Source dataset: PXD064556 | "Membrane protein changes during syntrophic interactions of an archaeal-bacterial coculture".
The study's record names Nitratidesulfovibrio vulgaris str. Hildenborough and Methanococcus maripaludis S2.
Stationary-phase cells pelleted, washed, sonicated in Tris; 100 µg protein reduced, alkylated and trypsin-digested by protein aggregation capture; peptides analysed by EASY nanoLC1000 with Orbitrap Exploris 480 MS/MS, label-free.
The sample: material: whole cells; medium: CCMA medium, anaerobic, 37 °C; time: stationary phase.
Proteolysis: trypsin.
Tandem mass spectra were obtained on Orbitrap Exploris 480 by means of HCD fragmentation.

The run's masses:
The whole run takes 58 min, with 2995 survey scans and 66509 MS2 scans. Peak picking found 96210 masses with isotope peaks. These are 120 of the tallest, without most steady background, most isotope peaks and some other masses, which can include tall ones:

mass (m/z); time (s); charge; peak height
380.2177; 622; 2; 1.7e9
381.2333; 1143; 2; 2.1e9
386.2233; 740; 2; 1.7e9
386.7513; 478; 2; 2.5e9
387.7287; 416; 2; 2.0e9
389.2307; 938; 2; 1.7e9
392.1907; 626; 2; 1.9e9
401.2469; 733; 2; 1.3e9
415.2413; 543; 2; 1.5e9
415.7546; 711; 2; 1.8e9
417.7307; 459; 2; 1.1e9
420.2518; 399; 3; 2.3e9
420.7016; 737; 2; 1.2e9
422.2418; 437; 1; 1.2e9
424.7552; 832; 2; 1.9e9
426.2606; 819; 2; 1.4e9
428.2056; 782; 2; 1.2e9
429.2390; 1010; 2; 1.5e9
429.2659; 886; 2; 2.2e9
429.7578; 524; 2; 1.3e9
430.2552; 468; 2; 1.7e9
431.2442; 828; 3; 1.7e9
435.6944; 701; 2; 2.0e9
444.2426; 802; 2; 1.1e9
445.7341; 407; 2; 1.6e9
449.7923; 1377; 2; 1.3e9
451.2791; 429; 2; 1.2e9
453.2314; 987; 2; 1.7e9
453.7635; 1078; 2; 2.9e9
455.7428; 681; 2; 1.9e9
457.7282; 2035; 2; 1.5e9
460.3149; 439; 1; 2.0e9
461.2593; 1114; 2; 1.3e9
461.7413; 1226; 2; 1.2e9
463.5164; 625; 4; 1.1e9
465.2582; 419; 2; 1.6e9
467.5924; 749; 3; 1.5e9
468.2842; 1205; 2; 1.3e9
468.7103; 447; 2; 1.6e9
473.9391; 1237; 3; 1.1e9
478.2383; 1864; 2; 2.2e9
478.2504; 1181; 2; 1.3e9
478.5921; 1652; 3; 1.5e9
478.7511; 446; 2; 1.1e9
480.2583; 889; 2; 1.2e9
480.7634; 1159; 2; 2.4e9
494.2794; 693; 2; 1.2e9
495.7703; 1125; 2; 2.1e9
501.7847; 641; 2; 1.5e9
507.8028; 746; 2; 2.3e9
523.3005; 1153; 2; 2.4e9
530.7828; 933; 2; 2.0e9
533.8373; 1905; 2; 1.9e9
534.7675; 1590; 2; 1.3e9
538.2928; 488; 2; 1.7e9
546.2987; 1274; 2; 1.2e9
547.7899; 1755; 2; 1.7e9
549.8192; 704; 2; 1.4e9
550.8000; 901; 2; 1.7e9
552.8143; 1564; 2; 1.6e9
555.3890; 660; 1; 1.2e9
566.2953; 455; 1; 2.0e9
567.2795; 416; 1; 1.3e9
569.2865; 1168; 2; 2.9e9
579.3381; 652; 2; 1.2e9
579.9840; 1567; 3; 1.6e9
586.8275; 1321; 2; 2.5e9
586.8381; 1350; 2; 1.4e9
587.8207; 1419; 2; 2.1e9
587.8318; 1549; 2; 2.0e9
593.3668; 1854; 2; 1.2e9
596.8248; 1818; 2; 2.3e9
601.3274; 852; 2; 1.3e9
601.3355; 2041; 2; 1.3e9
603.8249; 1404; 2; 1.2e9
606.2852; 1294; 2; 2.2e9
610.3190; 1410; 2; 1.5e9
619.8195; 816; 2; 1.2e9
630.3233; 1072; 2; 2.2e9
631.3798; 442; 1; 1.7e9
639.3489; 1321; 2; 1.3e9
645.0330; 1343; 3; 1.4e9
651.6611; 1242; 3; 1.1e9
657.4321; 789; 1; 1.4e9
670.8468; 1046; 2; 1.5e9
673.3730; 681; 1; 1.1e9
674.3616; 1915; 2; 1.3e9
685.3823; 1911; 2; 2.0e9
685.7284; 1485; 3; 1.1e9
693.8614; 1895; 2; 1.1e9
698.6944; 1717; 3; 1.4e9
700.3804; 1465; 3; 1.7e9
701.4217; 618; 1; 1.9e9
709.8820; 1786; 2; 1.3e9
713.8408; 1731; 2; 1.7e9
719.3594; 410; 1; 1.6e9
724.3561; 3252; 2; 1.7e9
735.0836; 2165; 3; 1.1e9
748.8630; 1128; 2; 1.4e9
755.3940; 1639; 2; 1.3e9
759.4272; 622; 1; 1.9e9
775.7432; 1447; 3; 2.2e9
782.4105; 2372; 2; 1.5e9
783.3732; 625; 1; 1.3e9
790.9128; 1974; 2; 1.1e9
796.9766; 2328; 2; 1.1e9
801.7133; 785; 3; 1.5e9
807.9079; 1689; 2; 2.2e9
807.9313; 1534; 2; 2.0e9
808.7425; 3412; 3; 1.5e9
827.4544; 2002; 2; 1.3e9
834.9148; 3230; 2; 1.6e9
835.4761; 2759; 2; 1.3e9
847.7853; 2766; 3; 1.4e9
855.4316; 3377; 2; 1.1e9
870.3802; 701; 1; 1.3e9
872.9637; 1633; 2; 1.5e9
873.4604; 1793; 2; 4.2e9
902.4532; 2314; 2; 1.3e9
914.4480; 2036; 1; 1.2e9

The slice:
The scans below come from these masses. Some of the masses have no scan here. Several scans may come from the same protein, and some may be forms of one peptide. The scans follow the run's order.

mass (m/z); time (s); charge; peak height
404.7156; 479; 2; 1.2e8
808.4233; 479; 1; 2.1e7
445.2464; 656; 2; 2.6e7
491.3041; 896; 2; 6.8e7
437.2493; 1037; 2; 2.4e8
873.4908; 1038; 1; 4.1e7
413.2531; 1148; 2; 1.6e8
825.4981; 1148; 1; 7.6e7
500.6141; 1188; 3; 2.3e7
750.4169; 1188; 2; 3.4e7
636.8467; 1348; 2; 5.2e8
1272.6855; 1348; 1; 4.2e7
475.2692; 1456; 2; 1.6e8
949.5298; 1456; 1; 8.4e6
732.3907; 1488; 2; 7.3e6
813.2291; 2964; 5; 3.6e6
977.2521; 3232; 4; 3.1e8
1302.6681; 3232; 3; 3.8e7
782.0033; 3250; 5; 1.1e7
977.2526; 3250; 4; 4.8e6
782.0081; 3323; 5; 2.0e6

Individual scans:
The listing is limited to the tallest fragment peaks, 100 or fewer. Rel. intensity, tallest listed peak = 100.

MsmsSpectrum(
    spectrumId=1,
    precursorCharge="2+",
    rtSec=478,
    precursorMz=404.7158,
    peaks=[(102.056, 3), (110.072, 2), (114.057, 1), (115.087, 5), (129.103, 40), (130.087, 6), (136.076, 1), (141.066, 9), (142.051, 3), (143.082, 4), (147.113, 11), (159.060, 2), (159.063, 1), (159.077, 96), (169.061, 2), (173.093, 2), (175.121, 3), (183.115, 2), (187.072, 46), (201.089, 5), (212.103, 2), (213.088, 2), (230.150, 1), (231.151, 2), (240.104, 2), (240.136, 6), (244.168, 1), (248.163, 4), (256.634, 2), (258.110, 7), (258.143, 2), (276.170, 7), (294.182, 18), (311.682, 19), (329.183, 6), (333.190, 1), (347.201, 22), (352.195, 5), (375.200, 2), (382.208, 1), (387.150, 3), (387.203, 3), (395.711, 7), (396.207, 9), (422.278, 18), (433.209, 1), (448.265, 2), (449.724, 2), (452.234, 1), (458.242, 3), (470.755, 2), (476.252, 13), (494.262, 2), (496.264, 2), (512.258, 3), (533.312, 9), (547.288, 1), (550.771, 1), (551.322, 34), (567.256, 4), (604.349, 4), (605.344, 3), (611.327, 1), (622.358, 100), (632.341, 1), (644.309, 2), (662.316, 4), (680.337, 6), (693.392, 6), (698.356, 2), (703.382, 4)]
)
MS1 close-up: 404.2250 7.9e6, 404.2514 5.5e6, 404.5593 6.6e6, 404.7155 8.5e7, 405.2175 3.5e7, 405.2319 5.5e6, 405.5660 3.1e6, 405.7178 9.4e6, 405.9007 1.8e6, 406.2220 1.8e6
Fragment matches: 102.056 imm. E, 115.087 internal AA-CO, 129.103 y1-H2O, 130.087 y1-NH3, 143.082 internal AA, 147.113 y1, 159.077 a2, 169.061 b2-H2O, 173.093 internal AE-CO, 187.072 b2, 201.089 internal AE, 258.110 b3, 276.170 y2-H2O, 294.182 y2, 311.682 y5++, 329.183 internal AEK, 347.201 y6++, 387.150 b4, 395.711 parent-H2O++, 422.278 y3, 476.252 internal AEKF, 533.312 y4-H2O, 551.322 y4, 604.349 y5-H2O, 622.358 y5, 644.309 b6-H2O, 662.316 b6, 693.392 y6
Potential peptides:
1) DAAEKFK - very strong, 99%
From: Glycolate oxidase, subunit GlcD (glcD, Q726S9, Nitratidesulfovibrio vulgaris)
Likely also present: AKLAESVHAER, 3+, precursor 404.22. Ions: 175.121 y1, 375.200 y3, 512.258 y4, 611.327 y5, 698.356 y6

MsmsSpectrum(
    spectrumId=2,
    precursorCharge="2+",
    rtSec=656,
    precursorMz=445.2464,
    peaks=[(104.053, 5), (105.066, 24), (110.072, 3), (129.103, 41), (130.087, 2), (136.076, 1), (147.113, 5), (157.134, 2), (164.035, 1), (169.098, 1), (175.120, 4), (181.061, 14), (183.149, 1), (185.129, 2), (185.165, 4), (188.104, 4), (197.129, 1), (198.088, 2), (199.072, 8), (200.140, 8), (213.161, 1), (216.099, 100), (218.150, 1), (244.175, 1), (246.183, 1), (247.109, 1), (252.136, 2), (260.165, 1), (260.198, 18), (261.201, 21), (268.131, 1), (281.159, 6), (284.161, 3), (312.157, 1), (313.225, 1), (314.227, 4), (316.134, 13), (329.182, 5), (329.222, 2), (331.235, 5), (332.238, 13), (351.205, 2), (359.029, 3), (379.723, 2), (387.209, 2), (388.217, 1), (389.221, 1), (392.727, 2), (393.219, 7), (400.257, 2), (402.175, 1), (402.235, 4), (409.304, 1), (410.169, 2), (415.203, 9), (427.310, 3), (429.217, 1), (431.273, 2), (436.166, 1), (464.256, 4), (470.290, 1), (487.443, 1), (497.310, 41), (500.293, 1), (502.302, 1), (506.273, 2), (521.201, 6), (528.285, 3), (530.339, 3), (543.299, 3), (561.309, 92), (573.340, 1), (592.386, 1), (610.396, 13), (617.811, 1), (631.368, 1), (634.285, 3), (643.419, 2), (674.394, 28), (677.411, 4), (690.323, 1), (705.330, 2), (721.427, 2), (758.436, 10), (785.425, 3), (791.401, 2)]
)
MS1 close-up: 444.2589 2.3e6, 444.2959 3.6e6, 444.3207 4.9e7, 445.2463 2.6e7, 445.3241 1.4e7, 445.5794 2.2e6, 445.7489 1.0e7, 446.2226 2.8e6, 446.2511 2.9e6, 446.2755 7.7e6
Fragment matches: 104.053 imm. M, 129.103 y1-H2O, 130.087 y1-NH3, 147.113 y1, 169.098 internal PA, 188.104 a2, 198.088 b2-H2O, 199.072 b2-NH3, 216.099 b2, 246.183 y2, 281.159 y5++, 312.157 b3-NH3, 316.134 internal PAM(ox), 329.182 b3, 329.222 y3-CH4SO, 393.219 y3, 400.257 y4-CH4SO, 415.203 internal PAM(ox)V, 429.217 internal IPAM(ox), 464.256 y4, 497.310 y5-CH4SO, 561.309 y5, 610.396 y6-CH4SO, 674.394 y6, 785.425 y7-NH3
Potential peptides:
1) SQIPAM(ox)VK - very strong, 99%
From: Glycolate oxidase, subunit GlcD (glcD, Q726S9, Nitratidesulfovibrio vulgaris)

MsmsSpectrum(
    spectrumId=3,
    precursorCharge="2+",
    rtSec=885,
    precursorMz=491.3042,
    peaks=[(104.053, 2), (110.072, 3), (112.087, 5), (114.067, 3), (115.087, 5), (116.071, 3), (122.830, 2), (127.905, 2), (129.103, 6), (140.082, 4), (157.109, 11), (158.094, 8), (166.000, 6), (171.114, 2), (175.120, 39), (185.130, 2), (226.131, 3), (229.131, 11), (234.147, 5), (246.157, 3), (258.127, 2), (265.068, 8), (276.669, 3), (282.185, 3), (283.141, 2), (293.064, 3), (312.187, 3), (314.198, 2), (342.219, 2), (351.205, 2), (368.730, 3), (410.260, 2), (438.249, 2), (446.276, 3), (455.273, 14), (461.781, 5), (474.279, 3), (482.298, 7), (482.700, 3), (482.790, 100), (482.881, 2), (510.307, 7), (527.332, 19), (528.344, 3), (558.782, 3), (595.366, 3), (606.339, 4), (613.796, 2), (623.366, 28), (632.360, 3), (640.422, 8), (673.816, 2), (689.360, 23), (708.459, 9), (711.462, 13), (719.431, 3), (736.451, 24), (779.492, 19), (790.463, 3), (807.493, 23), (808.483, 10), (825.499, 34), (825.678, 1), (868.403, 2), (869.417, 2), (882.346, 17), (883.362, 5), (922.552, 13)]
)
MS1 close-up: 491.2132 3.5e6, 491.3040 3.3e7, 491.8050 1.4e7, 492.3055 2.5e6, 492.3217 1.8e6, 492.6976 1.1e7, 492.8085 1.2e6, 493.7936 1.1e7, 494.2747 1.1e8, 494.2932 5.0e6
Fragment matches: 112.087 imm. R-NH3, 157.109 y1-H2O, 158.094 y1-NH3, 175.120 y1, 185.130 internal AL, 229.131 y2-NH3, 246.157 y2, 276.669 b5++, 282.185 internal ALP, 312.187 b6++, 314.198 a3, 342.219 y3-NH3, 368.730 b7++, 438.249 b4-NH3, 455.273 b4, 482.298 parent-H2O++, 482.790 parent-NH3++, 510.307 y5-NH3, 527.332 y5, 606.339 b6-NH3, 623.366 b6, 640.422 y6, 708.459 a7, 711.462 y7, 719.431 b7-NH3, 736.451 b7, 779.492 a8, 790.463 b8-NH3, 807.493 b8, 808.483 y8-NH3, 825.499 y8
Potential peptides:
1) RNALPALAR - very strong, 99%
From: Glycolate oxidase, subunit GlcD (glcD, Q726S9, Nitratidesulfovibrio vulgaris)

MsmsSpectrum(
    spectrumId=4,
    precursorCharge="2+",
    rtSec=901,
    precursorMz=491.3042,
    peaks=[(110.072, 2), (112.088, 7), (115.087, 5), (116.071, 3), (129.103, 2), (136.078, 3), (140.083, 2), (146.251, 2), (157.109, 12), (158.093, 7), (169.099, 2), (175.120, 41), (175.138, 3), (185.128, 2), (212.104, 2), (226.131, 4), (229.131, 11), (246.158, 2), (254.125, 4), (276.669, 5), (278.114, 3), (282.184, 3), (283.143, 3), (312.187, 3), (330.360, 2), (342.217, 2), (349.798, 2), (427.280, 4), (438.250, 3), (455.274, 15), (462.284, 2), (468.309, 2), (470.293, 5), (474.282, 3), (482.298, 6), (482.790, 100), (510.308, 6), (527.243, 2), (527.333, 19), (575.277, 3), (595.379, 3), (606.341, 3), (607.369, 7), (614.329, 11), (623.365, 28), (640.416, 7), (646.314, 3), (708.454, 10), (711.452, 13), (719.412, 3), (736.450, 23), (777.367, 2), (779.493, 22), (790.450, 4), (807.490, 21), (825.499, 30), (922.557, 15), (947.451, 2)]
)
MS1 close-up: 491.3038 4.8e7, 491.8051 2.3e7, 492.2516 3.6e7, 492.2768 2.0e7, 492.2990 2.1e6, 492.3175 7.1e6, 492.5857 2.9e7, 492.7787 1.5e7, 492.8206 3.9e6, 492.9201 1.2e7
Same precursor as scan 3 and at about the same time. Recurring here: scan 3's b7, b8, y1, y2, y5, y6, y7 and y8.
Fragment matches: 112.088 imm. R-NH3, 157.109 y1-H2O, 158.093 y1-NH3, 169.099 internal PA, 175.120 y1, 185.128 internal AL, 229.131 y2-NH3, 246.158 y2, 254.125 b2-NH3, 276.669 b5++, 282.184 internal ALP, 312.187 b6++, 342.217 y3-NH3, 427.280 a4, 438.250 b4-NH3, 455.274 b4, 482.298 parent-H2O++, 482.790 parent-NH3++, 510.308 y5-NH3, 527.333 y5, 606.341 b6-NH3, 623.365 b6, 640.416 y6, 708.454 a7, 711.452 y7, 736.450 b7, 779.493 a8, 807.490 b8, 825.499 y8
Potential peptides:
1) RNALPALAR - very strong, 99%
From: Glycolate oxidase, subunit GlcD (glcD, Q726S9, Nitratidesulfovibrio vulgaris)

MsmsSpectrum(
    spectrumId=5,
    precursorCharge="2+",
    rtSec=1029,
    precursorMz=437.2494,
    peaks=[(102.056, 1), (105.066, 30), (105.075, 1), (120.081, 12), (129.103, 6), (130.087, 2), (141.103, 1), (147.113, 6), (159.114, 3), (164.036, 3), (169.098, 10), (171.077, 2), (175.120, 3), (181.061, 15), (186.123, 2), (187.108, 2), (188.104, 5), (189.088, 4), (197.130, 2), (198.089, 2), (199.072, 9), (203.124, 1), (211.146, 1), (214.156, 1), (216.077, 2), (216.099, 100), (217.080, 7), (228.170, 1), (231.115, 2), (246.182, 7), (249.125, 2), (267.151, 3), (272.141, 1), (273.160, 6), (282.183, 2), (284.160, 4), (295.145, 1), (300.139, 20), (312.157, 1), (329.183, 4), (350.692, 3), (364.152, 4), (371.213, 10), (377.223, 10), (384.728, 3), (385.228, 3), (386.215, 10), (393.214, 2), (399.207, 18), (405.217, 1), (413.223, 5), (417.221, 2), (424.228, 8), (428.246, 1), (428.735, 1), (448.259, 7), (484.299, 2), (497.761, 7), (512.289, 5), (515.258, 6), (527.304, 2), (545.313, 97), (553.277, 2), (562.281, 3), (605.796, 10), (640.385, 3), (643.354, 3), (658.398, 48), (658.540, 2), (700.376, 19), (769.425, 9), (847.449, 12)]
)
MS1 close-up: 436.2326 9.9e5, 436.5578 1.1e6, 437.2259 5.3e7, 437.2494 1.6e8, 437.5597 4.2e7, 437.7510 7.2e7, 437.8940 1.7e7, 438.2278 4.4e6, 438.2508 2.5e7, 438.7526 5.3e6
Relative to scan 2, the neutral mass is about 15.99 Da lighter. Recurring here: scan 2's b2, b3, y1 and y2. Shifted by that mass, divided by the ion's charge: that scan's y3 to 377.223, y4 to 448.259, y5 to 545.313, y5++ to 273.160, y6 to 658.398.
Fragment matches: 129.103 y1-H2O, 130.087 y1-NH3, 141.103 internal PA-CO, 147.113 y1, 169.098 internal PA, 188.104 a2, 198.089 b2-H2O, 199.072 b2-NH3, 203.124 internal MV-CO, 211.146 internal IP, 216.099 b2, 228.170 y2-H2O, 231.115 internal MV, 246.182 y2, 273.160 y5++, 282.183 internal IPA, 300.139 internal PAM, 312.157 b3-NH3, 329.183 b3, 377.223 y3, 399.207 internal PAMV, 413.223 internal IPAM, 428.246 parent-H2O++, 428.735 parent-NH3++, 448.259 y4, 545.313 y5, 658.398 y6, 769.425 y7-NH3
Potential peptides:
1) SQIPAMVK - very strong, 99%
From: Glycolate oxidase, subunit GlcD (glcD, Q726S9, Nitratidesulfovibrio vulgaris)
Likely also present: VSEFFGKEPNR, 3+, precursor 437.22. Ions: 175.120 y1, 187.108 b2, 386.215 y3, 515.258 y4, 643.354 y5, 700.376 y6, 847.449 y7

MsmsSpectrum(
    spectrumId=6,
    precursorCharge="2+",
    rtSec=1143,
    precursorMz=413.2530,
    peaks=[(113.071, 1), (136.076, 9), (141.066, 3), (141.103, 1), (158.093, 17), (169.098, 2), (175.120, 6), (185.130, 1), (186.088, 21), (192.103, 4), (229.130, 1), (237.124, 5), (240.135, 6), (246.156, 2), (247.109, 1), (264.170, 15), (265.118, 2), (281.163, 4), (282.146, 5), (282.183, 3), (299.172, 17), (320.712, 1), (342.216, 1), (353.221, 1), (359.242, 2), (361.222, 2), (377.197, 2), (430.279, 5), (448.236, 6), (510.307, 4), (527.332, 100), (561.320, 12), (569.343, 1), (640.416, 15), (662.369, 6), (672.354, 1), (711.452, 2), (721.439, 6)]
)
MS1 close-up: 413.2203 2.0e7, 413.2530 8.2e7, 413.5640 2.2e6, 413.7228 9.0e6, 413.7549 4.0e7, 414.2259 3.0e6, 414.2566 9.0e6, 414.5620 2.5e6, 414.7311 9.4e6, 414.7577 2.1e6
Compared with scan 3, the neutral mass is about 156.10 Da lighter. Recurring here: scan 3's y1, y2, y5, y6 and y7. Moved by the same mass: that scan's b4 to 299.172 (b3 here).
Fragment matches: 141.103 internal PA-CO, 158.093 a2, 169.098 internal PA, 175.120 y1, 185.130 internal AL, 186.088 b2, 229.130 y2-NH3, 246.156 y2, 264.170 y5++, 281.163 b3-H2O, 282.146 b3-NH3, 282.183 internal ALP, 299.172 b3, 320.712 y6++, 342.216 y3-NH3, 353.221 internal ALPA, 359.242 y3, 430.279 y4, 510.307 y5-NH3, 527.332 y5, 640.416 y6, 711.452 y7
Potential peptides:
1) NALPALAR - very strong, 99%
From: Glycolate oxidase, subunit GlcD (glcD, Q726S9, Nitratidesulfovibrio vulgaris)
Likely also present: YTLAMAR, 2+, precursor 413.22. Ions: 265.118 b2, 377.197 y3, 448.236 y4, 561.320 y5, 662.369 y6

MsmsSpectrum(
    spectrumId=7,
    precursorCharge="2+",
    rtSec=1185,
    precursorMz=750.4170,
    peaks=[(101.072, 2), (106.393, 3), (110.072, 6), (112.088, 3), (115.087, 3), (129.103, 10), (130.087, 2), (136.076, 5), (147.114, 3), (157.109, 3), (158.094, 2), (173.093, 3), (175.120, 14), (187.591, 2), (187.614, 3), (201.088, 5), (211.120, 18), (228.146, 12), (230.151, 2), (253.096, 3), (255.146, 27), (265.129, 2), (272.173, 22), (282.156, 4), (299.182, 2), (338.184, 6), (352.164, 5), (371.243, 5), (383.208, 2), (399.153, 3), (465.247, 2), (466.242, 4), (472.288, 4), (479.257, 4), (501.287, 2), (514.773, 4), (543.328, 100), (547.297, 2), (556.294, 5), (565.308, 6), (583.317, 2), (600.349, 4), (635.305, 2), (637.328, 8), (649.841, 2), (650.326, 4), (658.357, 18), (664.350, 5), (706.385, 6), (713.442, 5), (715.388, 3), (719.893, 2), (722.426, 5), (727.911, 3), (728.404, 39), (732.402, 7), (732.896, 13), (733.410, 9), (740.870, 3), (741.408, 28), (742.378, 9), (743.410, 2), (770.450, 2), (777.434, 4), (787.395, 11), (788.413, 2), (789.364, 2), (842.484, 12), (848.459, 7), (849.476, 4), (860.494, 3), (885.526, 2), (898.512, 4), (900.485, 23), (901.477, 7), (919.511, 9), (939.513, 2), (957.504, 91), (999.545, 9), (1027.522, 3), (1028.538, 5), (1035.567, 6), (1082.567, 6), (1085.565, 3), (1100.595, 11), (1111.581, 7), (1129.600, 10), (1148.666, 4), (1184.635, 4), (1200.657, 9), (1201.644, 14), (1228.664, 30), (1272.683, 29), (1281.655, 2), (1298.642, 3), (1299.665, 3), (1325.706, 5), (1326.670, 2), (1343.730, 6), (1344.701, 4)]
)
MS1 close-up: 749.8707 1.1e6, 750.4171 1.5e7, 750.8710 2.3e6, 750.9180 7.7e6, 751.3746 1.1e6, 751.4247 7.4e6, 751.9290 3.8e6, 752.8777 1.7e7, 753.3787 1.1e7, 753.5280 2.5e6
Fragment matches: 112.088 imm. R-NH3, 157.109 y1-H2O, 158.094 y1-NH3, 173.093 internal AT, 175.120 y1, 211.120 b2-NH3, 228.146 b2, 255.146 y2-NH3, 272.173 y2, 282.156 b3-NH3, 299.182 b3, 371.243 y3, 383.208 b4-NH3, 472.288 y4, 479.257 b9++, 501.287 b5, 514.773 b10++, 543.328 y5, 556.294 b11-H2O++, 583.317 b6-NH3, 600.349 b6, 658.357 y6, 706.385 y13-NH3++, 713.442 b7, 741.408 parent-H2O++, 787.395 y7, 842.484 b8, 900.485 y8, 957.504 b9, 999.545 y9, 1028.538 b10, 1082.567 y10-H2O, 1100.595 y10, 1111.581 b11-H2O, 1129.600 b11, 1184.635 y11-NH3, 1200.657 a12, 1201.644 y11, 1228.664 b12, 1272.683 y12, 1325.706 b13
Potential peptides:
1) ARATTVLEDATVPR - very strong, 99%
From: Glycolate oxidase, subunit GlcD (glcD, Q726S9, Nitratidesulfovibrio vulgaris)

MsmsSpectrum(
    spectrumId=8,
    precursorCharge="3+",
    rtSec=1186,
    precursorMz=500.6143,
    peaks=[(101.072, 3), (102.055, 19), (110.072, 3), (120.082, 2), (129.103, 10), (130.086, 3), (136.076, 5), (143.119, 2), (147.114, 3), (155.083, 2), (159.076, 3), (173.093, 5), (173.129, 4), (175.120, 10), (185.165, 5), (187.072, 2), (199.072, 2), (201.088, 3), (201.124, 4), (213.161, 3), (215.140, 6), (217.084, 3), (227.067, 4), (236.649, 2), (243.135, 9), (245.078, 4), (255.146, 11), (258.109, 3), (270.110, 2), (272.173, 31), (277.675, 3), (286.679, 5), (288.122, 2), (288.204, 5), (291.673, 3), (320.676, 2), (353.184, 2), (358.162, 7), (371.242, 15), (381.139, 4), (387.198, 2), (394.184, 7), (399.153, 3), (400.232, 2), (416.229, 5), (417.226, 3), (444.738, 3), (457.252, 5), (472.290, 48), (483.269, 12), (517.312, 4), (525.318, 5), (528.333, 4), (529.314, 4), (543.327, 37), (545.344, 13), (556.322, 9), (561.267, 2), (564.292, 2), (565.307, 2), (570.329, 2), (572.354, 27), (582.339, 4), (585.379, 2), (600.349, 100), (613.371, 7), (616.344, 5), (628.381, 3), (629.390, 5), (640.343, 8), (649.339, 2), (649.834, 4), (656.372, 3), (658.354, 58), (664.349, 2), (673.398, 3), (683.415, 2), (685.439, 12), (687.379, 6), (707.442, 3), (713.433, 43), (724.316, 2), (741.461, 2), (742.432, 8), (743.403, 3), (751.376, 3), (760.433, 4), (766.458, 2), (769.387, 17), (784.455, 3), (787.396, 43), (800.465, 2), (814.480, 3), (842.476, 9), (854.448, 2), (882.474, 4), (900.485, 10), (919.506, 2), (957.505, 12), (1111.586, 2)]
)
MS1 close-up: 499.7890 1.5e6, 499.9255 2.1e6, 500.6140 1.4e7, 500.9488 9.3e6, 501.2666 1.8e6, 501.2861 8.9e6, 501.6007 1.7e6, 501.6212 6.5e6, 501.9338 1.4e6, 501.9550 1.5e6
Same neutral mass as scan 7, at another charge and at about the same time. Recurring here: that scan's y1, y2, y3, y4, y5, y6, y7 and y8.
Fragment matches: 102.055 imm. E, 155.083 internal AT-H2O, 159.076 internal DA-CO, 173.093 internal AT, 173.129 internal TV-CO, 175.120 y1, 185.165 internal VL-CO, 187.072 internal DA, 201.124 internal TV, 213.161 internal VL, 215.140 internal LE-CO, 217.084 internal ED-CO, 227.067 internal ED-H2O, 236.649 y4++, 243.135 internal LE, 245.078 internal ED, 255.146 y2-NH3, 270.110 internal DAT-H2O, 272.173 y2, 288.122 internal DAT, 291.673 b6-H2O++, 320.676 y6-H2O++, 358.162 internal LED, 371.242 y3, 400.232 b4, 472.290 y4, 483.269 b5-H2O, 525.318 y5-H2O, 543.327 y5, 572.354 a6, 582.339 b6-H2O, 600.349 b6, 640.343 y6-H2O, 658.354 y6, 685.439 a7, 713.433 b7, 769.387 y7-H2O, 787.396 y7, 814.480 a8, 842.476 b8, 882.474 y8-H2O, 900.485 y8, 957.505 b9, 1111.586 b11-H2O
Potential peptides:
1) ARATTVLEDATVPR - very strong, 99%
From: Glycolate oxidase, subunit GlcD (glcD, Q726S9, Nitratidesulfovibrio vulgaris)

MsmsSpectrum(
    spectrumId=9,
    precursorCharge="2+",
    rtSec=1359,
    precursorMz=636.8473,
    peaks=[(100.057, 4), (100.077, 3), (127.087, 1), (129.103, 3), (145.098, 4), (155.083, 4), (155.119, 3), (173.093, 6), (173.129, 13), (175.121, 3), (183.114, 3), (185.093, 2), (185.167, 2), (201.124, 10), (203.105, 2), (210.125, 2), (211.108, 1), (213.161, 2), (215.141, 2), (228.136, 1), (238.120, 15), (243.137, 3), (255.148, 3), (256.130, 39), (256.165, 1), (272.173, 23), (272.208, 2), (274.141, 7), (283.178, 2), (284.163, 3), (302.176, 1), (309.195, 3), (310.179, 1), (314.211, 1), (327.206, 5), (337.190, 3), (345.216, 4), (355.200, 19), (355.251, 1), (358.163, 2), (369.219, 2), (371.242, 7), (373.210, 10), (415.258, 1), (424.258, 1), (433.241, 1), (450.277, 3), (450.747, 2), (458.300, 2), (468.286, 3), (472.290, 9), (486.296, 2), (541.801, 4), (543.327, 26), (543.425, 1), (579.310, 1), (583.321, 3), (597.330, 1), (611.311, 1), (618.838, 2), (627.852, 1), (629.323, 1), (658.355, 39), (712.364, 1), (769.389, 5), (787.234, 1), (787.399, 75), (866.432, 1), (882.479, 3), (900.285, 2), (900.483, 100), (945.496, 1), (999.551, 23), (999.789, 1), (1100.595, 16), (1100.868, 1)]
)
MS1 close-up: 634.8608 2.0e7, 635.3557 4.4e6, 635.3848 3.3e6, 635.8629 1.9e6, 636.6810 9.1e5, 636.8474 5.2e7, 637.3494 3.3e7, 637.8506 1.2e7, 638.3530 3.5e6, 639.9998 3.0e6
Against scan 7, this peptide measures about 227.14 Da lighter. Shared peaks include that scan's y3, y4, y5, y6, y7, y8, y9 and y10. Moved by the same mass: that scan's b5 to 274.141 (b3 here), b6 to 373.210 (b4 here), b7 to 486.296 (b5 here).
Fragment matches: 145.098 a2, 155.083 b2-H2O, 173.093 b2, 173.129 internal TV-CO, 175.121 y1, 183.114 internal TV-H2O, 185.093 internal TT-H2O, 185.167 internal VL-CO, 201.124 internal TV, 203.105 internal TT, 213.161 internal VL, 215.141 internal LE-CO, 243.137 internal LE, 255.148 y2-NH3, 256.130 b3-H2O, 272.173 y2, 274.141 b3, 314.211 internal TVL, 345.216 a4, 355.200 b4-H2O, 358.163 internal LED, 371.242 y3, 373.210 b4, 415.258 internal TTVL, 450.747 y8++, 458.300 a5, 468.286 b5-H2O, 472.290 y4, 486.296 b5, 541.801 y10-H2O++, 543.327 y5, 597.330 b6-H2O, 658.355 y6, 769.389 y7-H2O, 787.399 y7, 882.479 y8-H2O, 900.483 y8, 999.551 y9, 1100.595 y10
Potential peptides:
1) ATTVLEDATVPR - very strong, 99%
From: Glycolate oxidase, subunit GlcD (glcD, Q726S9, Nitratidesulfovibrio vulgaris)

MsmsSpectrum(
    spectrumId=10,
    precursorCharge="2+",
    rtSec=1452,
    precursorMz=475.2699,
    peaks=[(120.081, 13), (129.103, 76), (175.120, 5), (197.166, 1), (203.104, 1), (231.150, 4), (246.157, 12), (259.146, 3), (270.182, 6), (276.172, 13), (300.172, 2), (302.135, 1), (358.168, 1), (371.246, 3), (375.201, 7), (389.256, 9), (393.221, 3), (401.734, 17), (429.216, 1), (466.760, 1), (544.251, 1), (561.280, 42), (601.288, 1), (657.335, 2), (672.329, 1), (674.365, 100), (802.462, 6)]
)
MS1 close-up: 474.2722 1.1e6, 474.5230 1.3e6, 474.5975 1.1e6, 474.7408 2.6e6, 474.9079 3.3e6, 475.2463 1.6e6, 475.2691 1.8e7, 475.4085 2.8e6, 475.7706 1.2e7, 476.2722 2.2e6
Fragment matches: 120.081 imm. F, 175.120 y1, 246.157 y2, 259.146 b2-NH3, 276.172 b2, 300.172 internal LW, 371.246 b3-H2O, 375.201 y3, 389.256 b3, 393.221 y6-NH3++, 401.734 y6++, 429.216 internal LWE, 544.251 y4-NH3, 561.280 y4, 657.335 y5-NH3, 674.365 y5, 802.462 y6
Potential peptides:
1) FKLWEAR - very strong, 99%
From: Glycolate oxidase, subunit GlcD (glcD, Q726S9, Nitratidesulfovibrio vulgaris)

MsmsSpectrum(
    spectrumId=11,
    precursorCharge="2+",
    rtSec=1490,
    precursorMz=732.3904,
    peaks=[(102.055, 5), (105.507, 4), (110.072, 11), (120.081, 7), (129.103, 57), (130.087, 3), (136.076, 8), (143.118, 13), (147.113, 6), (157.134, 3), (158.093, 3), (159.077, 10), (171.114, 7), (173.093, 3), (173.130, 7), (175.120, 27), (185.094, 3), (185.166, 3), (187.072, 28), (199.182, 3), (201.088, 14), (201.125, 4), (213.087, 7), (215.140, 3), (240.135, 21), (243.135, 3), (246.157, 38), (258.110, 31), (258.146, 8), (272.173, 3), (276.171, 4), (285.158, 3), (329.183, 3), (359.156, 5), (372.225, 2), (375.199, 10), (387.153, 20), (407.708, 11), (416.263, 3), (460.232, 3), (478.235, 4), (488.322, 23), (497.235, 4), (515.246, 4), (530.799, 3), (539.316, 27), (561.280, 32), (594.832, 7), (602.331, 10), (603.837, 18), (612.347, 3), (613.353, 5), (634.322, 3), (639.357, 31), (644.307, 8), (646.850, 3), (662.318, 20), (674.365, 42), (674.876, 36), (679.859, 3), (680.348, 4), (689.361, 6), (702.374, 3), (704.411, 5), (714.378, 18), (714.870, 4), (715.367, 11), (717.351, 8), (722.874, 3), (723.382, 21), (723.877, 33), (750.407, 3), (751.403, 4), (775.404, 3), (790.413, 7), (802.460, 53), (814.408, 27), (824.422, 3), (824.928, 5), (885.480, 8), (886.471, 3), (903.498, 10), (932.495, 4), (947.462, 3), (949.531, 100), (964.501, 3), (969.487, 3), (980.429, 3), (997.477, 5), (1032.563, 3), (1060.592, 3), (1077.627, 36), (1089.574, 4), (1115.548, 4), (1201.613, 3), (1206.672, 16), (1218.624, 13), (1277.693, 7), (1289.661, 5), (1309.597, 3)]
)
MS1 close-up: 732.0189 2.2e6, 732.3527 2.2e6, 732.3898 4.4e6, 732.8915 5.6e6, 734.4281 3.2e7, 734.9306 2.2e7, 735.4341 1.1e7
Against scan 10, the neutral mass is about 514.24 Da heavier. Recurring here: scan 10's y1, y2, y3, y4, y5 and y6. Shifted by that mass: that scan's b2 to 790.413 (b7 here), b3 to 903.498 (b8 here).
Fragment matches: 102.055 imm. E, 120.081 imm. F, 158.093 y1-NH3, 159.077 a2, 173.093 internal AE-CO, 175.120 y1, 187.072 b2, 201.088 internal AE, 240.135 internal EK-H2O, 246.157 y2, 258.110 b3, 258.146 internal EK, 276.171 internal KF, 329.183 internal AEK, 359.156 a4, 375.199 y3, 387.153 b4, 497.235 b5-H2O, 515.246 b5, 530.799 y8-NH3++, 539.316 y8++, 561.280 y4, 594.832 y9-H2O++, 603.837 y9++, 634.322 a6, 639.357 y10++, 644.307 b6-H2O, 662.318 b6, 674.365 y5, 674.876 y11++, 723.382 parent-H2O++, 723.877 parent-NH3++, 790.413 b7, 802.460 y6, 885.480 b8-H2O, 886.471 b8-NH3, 903.498 b8, 932.495 y7-NH3, 949.531 y7, 1060.592 y8-NH3, 1077.627 y8, 1089.574 b9, 1206.672 y9, 1218.624 b10, 1289.661 b11
Potential peptides:
1) DAAEKFKLWEAR - very strong, 99%
From: Glycolate oxidase, subunit GlcD (glcD, Q726S9, Nitratidesulfovibrio vulgaris)
Likely also present: GILEDEGHEVTEAPDGEAGLR, 3+, precursor 732.02. Ions: 171.114 b2, 416.263 y4, 602.331 y6, 717.351 y7, 814.408 y8, 1309.597 b12

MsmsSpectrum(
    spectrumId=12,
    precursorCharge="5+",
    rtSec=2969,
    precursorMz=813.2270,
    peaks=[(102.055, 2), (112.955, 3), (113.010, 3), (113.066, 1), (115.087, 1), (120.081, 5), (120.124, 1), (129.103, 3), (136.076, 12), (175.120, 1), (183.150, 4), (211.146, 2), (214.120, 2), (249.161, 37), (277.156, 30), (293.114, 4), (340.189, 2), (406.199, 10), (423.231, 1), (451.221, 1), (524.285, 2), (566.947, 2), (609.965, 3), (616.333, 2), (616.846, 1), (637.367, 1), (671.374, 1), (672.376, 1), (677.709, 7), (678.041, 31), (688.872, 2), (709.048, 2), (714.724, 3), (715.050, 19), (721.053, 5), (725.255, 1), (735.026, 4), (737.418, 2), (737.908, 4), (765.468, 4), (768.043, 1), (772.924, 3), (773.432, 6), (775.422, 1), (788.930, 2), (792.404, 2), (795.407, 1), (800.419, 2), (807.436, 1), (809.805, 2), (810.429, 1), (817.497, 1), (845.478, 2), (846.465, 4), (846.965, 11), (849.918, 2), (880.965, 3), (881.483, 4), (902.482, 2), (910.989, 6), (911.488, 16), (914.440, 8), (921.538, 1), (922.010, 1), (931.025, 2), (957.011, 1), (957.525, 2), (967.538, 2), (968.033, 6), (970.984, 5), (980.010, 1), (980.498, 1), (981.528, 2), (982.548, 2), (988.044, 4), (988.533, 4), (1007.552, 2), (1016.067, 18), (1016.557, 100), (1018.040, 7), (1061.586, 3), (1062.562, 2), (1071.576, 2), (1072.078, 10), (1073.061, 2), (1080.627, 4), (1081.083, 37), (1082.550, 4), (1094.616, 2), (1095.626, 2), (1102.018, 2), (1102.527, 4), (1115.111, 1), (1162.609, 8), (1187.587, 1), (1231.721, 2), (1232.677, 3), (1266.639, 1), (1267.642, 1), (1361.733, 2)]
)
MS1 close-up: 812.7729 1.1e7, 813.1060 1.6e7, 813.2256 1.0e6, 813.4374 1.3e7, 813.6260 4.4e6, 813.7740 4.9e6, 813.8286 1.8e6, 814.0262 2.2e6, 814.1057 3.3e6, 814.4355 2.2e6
Fragment matches: 102.055 imm. E, 120.081 imm. F, 129.103 y1-H2O, 566.947 b14+++, 609.965 b15+++, 688.872 y14++, 735.026 b18+++, 768.043 b19+++, 788.930 y16++, 792.404 b13++, 795.407 b6-H2O, 807.436 y8-NH3, 809.805 parent-NH3^5, 845.478 y17++, 849.918 b14++, 881.483 y9, 914.440 b15++, 921.538 y19-H2O++, 922.010 y19-NH3++, 970.984 b16++, 988.044 y20++, 1061.586 y21++, 1102.018 b18++, 1102.527 b18++ isotope
Potential peptides:
1) RDKHEFERVESAVDEIFDVALSLHGTLSGEHGIGLAK - strong, 90%
From: Glycolate oxidase, subunit GlcD (glcD, Q726S9, Nitratidesulfovibrio vulgaris)
Likely also present: LYEPIEFALEHLTDKLTFTR, 3+, precursor 812.77. Ions: 175.120 y1, 277.156 b2, 406.199 b3, 524.285 y4, 637.367 y5, 765.468 y6

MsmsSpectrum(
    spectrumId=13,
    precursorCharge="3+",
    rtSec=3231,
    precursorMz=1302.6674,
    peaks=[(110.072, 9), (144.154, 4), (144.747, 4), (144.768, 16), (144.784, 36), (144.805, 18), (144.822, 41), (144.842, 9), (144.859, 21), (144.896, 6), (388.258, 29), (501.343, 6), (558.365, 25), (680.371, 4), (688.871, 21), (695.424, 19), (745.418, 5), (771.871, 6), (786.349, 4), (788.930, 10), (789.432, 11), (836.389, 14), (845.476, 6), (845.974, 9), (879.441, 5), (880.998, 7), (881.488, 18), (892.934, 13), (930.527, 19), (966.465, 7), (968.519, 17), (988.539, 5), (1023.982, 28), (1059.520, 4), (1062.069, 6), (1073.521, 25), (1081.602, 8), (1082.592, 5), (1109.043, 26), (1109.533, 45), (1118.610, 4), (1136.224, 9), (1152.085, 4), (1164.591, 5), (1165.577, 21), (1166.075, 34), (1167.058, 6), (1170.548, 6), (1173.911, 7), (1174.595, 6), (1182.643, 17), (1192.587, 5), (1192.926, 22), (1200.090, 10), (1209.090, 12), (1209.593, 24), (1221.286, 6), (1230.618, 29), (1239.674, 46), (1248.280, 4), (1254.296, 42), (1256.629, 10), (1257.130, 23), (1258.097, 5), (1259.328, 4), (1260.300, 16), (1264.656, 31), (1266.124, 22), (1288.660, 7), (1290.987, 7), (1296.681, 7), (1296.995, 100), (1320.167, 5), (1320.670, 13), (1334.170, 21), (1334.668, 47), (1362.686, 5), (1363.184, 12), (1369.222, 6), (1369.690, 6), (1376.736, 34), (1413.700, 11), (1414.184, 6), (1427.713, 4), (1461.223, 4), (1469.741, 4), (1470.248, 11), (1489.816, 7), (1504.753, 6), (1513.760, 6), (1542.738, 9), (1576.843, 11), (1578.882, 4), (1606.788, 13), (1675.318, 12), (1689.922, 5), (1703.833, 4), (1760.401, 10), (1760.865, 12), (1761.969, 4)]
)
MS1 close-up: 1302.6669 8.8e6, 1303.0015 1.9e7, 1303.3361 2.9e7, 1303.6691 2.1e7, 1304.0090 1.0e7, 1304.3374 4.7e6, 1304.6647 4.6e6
Compared with scan 12, the neutral mass is about 156.12 Da lighter. Recurring here: scan 12's y9, y14++, y16++ and y17++. Moved by the same mass, divided by the ion's charge: that scan's b14++ to 771.871 (b13++ here), b15++ to 836.389 (b14++ here), b16++ to 892.934 (b15++ here).
Fragment matches: 110.072 imm. H, 388.258 y4, 501.343 y5, 558.365 y6, 680.371 y14-NH3++, 688.871 y14++, 695.424 y7, 745.418 y15++, 771.871 b13++, 786.349 b6, 788.930 y16++, 789.432 y16++ isotope, 836.389 b14++, 845.476 y17++, 845.974 y17++ isotope, 880.998 y18++, 881.488 y9, 892.934 b15++, 930.527 y19++, 966.465 b16++, 968.519 y10, 1023.982 b17++, 1073.521 b18++, 1081.602 y11, 1109.043 b19++, 1165.577 b20++, 1166.075 b20++ isotope, 1170.548 b9, 1182.643 y12, 1200.090 b21-H2O++, 1209.090 b21++, 1209.593 b21++ isotope, 1239.674 y13, 1256.629 b22-H2O++, 1257.130 b22-NH3++, 1296.681 parent-H2O+++, 1296.995 parent-NH3+++, 1334.170 b23++, 1334.668 b23++ isotope, 1362.686 b24++, 1363.184 b24++ isotope, 1376.736 y14, 1427.713 b12, 1461.223 b26-NH3++, 1469.741 b26++, 1470.248 b26++ isotope, 1489.816 y15, 1504.753 b27-NH3++, 1542.738 b13, 1576.843 y16, 1689.922 y17
Potential peptides:
1) DKHEFERVESAVDEIFDVALSLHGTLSGEHGIGLAK - very strong, 99%
From: Glycolate oxidase, subunit GlcD (glcD, Q726S9, Nitratidesulfovibrio vulgaris)

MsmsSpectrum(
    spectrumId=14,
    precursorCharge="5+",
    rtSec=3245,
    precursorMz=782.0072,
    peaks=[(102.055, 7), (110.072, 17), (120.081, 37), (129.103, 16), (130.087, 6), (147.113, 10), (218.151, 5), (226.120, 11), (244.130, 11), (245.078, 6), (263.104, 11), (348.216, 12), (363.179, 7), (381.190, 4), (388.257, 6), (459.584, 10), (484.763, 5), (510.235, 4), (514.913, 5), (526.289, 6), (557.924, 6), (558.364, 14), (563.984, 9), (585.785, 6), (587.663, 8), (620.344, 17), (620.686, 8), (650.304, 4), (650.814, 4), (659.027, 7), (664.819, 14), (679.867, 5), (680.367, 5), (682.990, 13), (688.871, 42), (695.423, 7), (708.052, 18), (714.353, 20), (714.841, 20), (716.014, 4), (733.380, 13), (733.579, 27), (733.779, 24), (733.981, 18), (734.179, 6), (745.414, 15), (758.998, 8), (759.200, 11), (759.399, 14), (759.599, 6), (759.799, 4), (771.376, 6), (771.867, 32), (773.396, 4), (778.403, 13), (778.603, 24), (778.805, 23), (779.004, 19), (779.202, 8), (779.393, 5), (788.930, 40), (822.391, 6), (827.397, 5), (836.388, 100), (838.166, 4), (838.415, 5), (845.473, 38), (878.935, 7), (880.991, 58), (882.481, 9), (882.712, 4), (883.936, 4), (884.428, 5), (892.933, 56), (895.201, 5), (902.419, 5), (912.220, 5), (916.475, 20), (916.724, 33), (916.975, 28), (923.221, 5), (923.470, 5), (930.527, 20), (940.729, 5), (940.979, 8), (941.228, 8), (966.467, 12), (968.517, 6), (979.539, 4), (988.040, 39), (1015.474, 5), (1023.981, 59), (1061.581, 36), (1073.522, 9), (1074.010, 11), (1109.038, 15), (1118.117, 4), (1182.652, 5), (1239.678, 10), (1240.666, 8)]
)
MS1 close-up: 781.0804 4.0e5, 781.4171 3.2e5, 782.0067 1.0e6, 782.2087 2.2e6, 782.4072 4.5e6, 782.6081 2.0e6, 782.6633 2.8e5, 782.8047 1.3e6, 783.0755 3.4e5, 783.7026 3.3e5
The same neutral mass as scan 13, at another charge and at about the same time. Shared peaks include that scan's y12, y13, y14++, y15++, y16++, y17++, y18++ and y19++.
Fragment matches: 102.055 imm. E, 110.072 imm. H, 120.081 imm. F, 129.103 y1-H2O, 130.087 y1-NH3, 147.113 y1, 218.151 y2, 226.120 b2-H2O, 244.130 b2, 245.078 internal DE, 263.104 internal FD, 348.216 y7++, 363.179 b3-H2O, 381.190 b3, 388.257 y4, 459.584 y14+++, 484.763 y10++, 510.235 b4, 514.913 b13+++, 526.289 y16+++, 557.924 b14+++, 558.364 y6, 563.984 y17+++, 585.785 b9++, 587.663 y18+++, 620.344 y13++, 620.686 y19+++, 659.027 y20+++, 664.819 b11++, 679.867 y14-H2O++, 680.367 y14-H2O++ isotope, 682.990 b17+++, 688.871 y14++, 695.423 y7, 708.052 y21+++, 714.353 b12++, 716.014 b18+++, 733.380 y34^5, 733.579 y34^5 isotope, 733.779 y34^5 2nd isotope, 733.981 y34^5 3rd isotope, 745.414 y15++, 758.998 y35^5, 759.200 y35^5 isotope, 759.399 y35^5 2nd isotope, 759.599 y35^5 3rd isotope, 771.867 b13++, 778.403 parent-H2O^5, 778.603 parent-NH3^5, 778.805 parent-NH3^5 isotope, 779.004 parent-NH3^5 2nd isotope, 779.202 parent-NH3^5 3rd isotope, 788.930 y16++, 836.388 b14++, 845.473 y17++, 880.991 y18++, 892.933 b15++, 930.527 y19++, 966.467 b16++, 968.517 y10, 988.040 y20++, 1015.474 b17-NH3++, 1023.981 b17++, 1061.581 y21++, 1073.522 b18++, 1109.038 b19++, 1118.117 y22++, 1182.652 y12, 1239.678 y13
Potential peptides:
1) DKHEFERVESAVDEIFDVALSLHGTLSGEHGIGLAK - very strong, 99%
From: Glycolate oxidase, subunit GlcD (glcD, Q726S9, Nitratidesulfovibrio vulgaris)

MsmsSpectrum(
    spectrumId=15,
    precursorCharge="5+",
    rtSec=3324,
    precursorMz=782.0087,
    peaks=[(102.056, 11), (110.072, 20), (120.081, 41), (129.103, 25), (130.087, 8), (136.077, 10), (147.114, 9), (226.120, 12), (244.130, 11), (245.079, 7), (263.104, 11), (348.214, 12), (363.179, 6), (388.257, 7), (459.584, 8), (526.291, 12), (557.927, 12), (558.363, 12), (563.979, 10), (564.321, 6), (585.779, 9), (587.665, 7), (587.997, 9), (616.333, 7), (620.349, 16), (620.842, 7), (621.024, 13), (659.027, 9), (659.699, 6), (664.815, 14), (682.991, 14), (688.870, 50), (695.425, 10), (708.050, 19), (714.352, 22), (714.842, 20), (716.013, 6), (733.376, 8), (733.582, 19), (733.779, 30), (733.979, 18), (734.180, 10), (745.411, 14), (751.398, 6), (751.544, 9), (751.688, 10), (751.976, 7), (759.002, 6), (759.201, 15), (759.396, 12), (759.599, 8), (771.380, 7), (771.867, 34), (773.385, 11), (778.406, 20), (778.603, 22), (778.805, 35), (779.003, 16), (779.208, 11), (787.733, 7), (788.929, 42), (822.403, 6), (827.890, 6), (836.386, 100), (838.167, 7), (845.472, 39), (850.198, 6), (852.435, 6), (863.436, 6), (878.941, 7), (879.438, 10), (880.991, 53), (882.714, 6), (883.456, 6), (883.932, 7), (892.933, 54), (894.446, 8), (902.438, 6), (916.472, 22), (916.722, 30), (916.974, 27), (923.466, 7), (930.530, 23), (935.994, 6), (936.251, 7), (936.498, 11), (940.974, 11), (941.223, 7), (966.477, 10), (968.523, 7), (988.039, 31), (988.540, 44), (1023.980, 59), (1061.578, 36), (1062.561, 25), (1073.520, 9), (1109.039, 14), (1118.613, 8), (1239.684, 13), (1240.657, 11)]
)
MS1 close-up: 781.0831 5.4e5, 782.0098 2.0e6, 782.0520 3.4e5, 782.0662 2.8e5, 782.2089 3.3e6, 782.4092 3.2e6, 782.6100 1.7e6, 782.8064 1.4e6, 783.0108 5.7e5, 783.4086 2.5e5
Same precursor as scan 14. The peaks in common include scan 14's y18+++, y19++, y20++, y20+++, y21++, y21+++, y34^5 and y35^5.
Fragment matches: 102.056 imm. E, 110.072 imm. H, 120.081 imm. F, 129.103 y1-H2O, 130.087 y1-NH3, 147.114 y1, 226.120 b2-H2O, 244.130 b2, 245.079 internal DE, 263.104 internal FD, 348.214 y7++, 363.179 b3-H2O, 388.257 y4, 459.584 y14+++, 526.291 y16+++, 557.927 b14+++, 558.363 y6, 563.979 y17+++, 585.779 b9++, 587.665 y18+++, 587.997 y18+++ isotope, 620.349 y13++, 659.027 y20+++, 664.815 b11++, 682.991 b17+++, 688.870 y14++, 695.425 y7, 708.050 y21+++, 714.352 b12++, 716.013 b18+++, 733.376 y34^5, 733.582 y34^5 isotope, 733.779 y34^5 2nd isotope, 733.979 y34^5 3rd isotope, 745.411 y15++, 759.002 y35^5, 759.201 y35^5 isotope, 759.396 y35^5 2nd isotope, 759.599 y35^5 3rd isotope, 771.867 b13++, 778.406 parent-H2O^5, 778.603 parent-NH3^5, 778.805 parent-NH3^5 isotope, 779.003 parent-NH3^5 2nd isotope, 779.208 parent-NH3^5 3rd isotope, 788.929 y16++, 836.386 b14++, 845.472 y17++, 880.991 y18++, 883.932 b15-H2O++, 892.933 b15++, 930.530 y19++, 966.477 b16++, 968.523 y10, 988.039 y20++, 988.540 y20++ isotope, 1023.980 b17++, 1061.578 y21++, 1073.520 b18++, 1109.039 b19++, 1239.684 y13
Potential peptides:
1) DKHEFERVESAVDEIFDVALSLHGTLSGEHGIGLAK - very strong, 99%
From: Glycolate oxidase, subunit GlcD (glcD, Q726S9, Nitratidesulfovibrio vulgaris)

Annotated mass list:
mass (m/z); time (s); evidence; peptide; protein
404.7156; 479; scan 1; DAAEKFK; glcD
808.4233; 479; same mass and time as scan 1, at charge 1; DAAEKFK; glcD
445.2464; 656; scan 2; SQIPAM(ox)VK; glcD
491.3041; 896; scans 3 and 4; RNALPALAR; glcD
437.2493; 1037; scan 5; SQIPAMVK; glcD
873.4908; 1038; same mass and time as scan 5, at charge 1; SQIPAMVK; glcD
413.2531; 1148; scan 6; NALPALAR; glcD
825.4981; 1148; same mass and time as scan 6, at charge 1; NALPALAR; glcD
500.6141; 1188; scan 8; ARATTVLEDATVPR; glcD
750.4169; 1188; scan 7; ARATTVLEDATVPR; glcD
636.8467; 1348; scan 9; ATTVLEDATVPR; glcD
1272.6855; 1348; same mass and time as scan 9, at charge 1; ATTVLEDATVPR; glcD
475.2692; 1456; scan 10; FKLWEAR; glcD
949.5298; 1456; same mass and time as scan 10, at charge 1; FKLWEAR; glcD
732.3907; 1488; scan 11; DAAEKFKLWEAR; glcD
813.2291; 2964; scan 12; RDKHEFERVESAVDEIFDVALSLHGTLSGEHGIGLAK; glcD
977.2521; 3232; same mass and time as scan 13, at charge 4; DKHEFERVESAVDEIFDVALSLHGTLSGEHGIGLAK; glcD
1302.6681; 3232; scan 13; DKHEFERVESAVDEIFDVALSLHGTLSGEHGIGLAK; glcD
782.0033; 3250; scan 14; DKHEFERVESAVDEIFDVALSLHGTLSGEHGIGLAK; glcD
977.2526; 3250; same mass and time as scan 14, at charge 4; DKHEFERVESAVDEIFDVALSLHGTLSGEHGIGLAK; glcD
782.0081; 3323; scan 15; DKHEFERVESAVDEIFDVALSLHGTLSGEHGIGLAK; glcD

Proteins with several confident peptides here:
- Scans 1, 2, 3, 4, 5, 6, 7, 8, 9, 10, 11, 12, 13, 14 and 15: 10 peptides of Glycolate oxidase, subunit GlcD (glcD, Q726S9, Nitratidesulfovibrio vulgaris). These scans cover residues 313-355 and 388-424 of its 461 residues.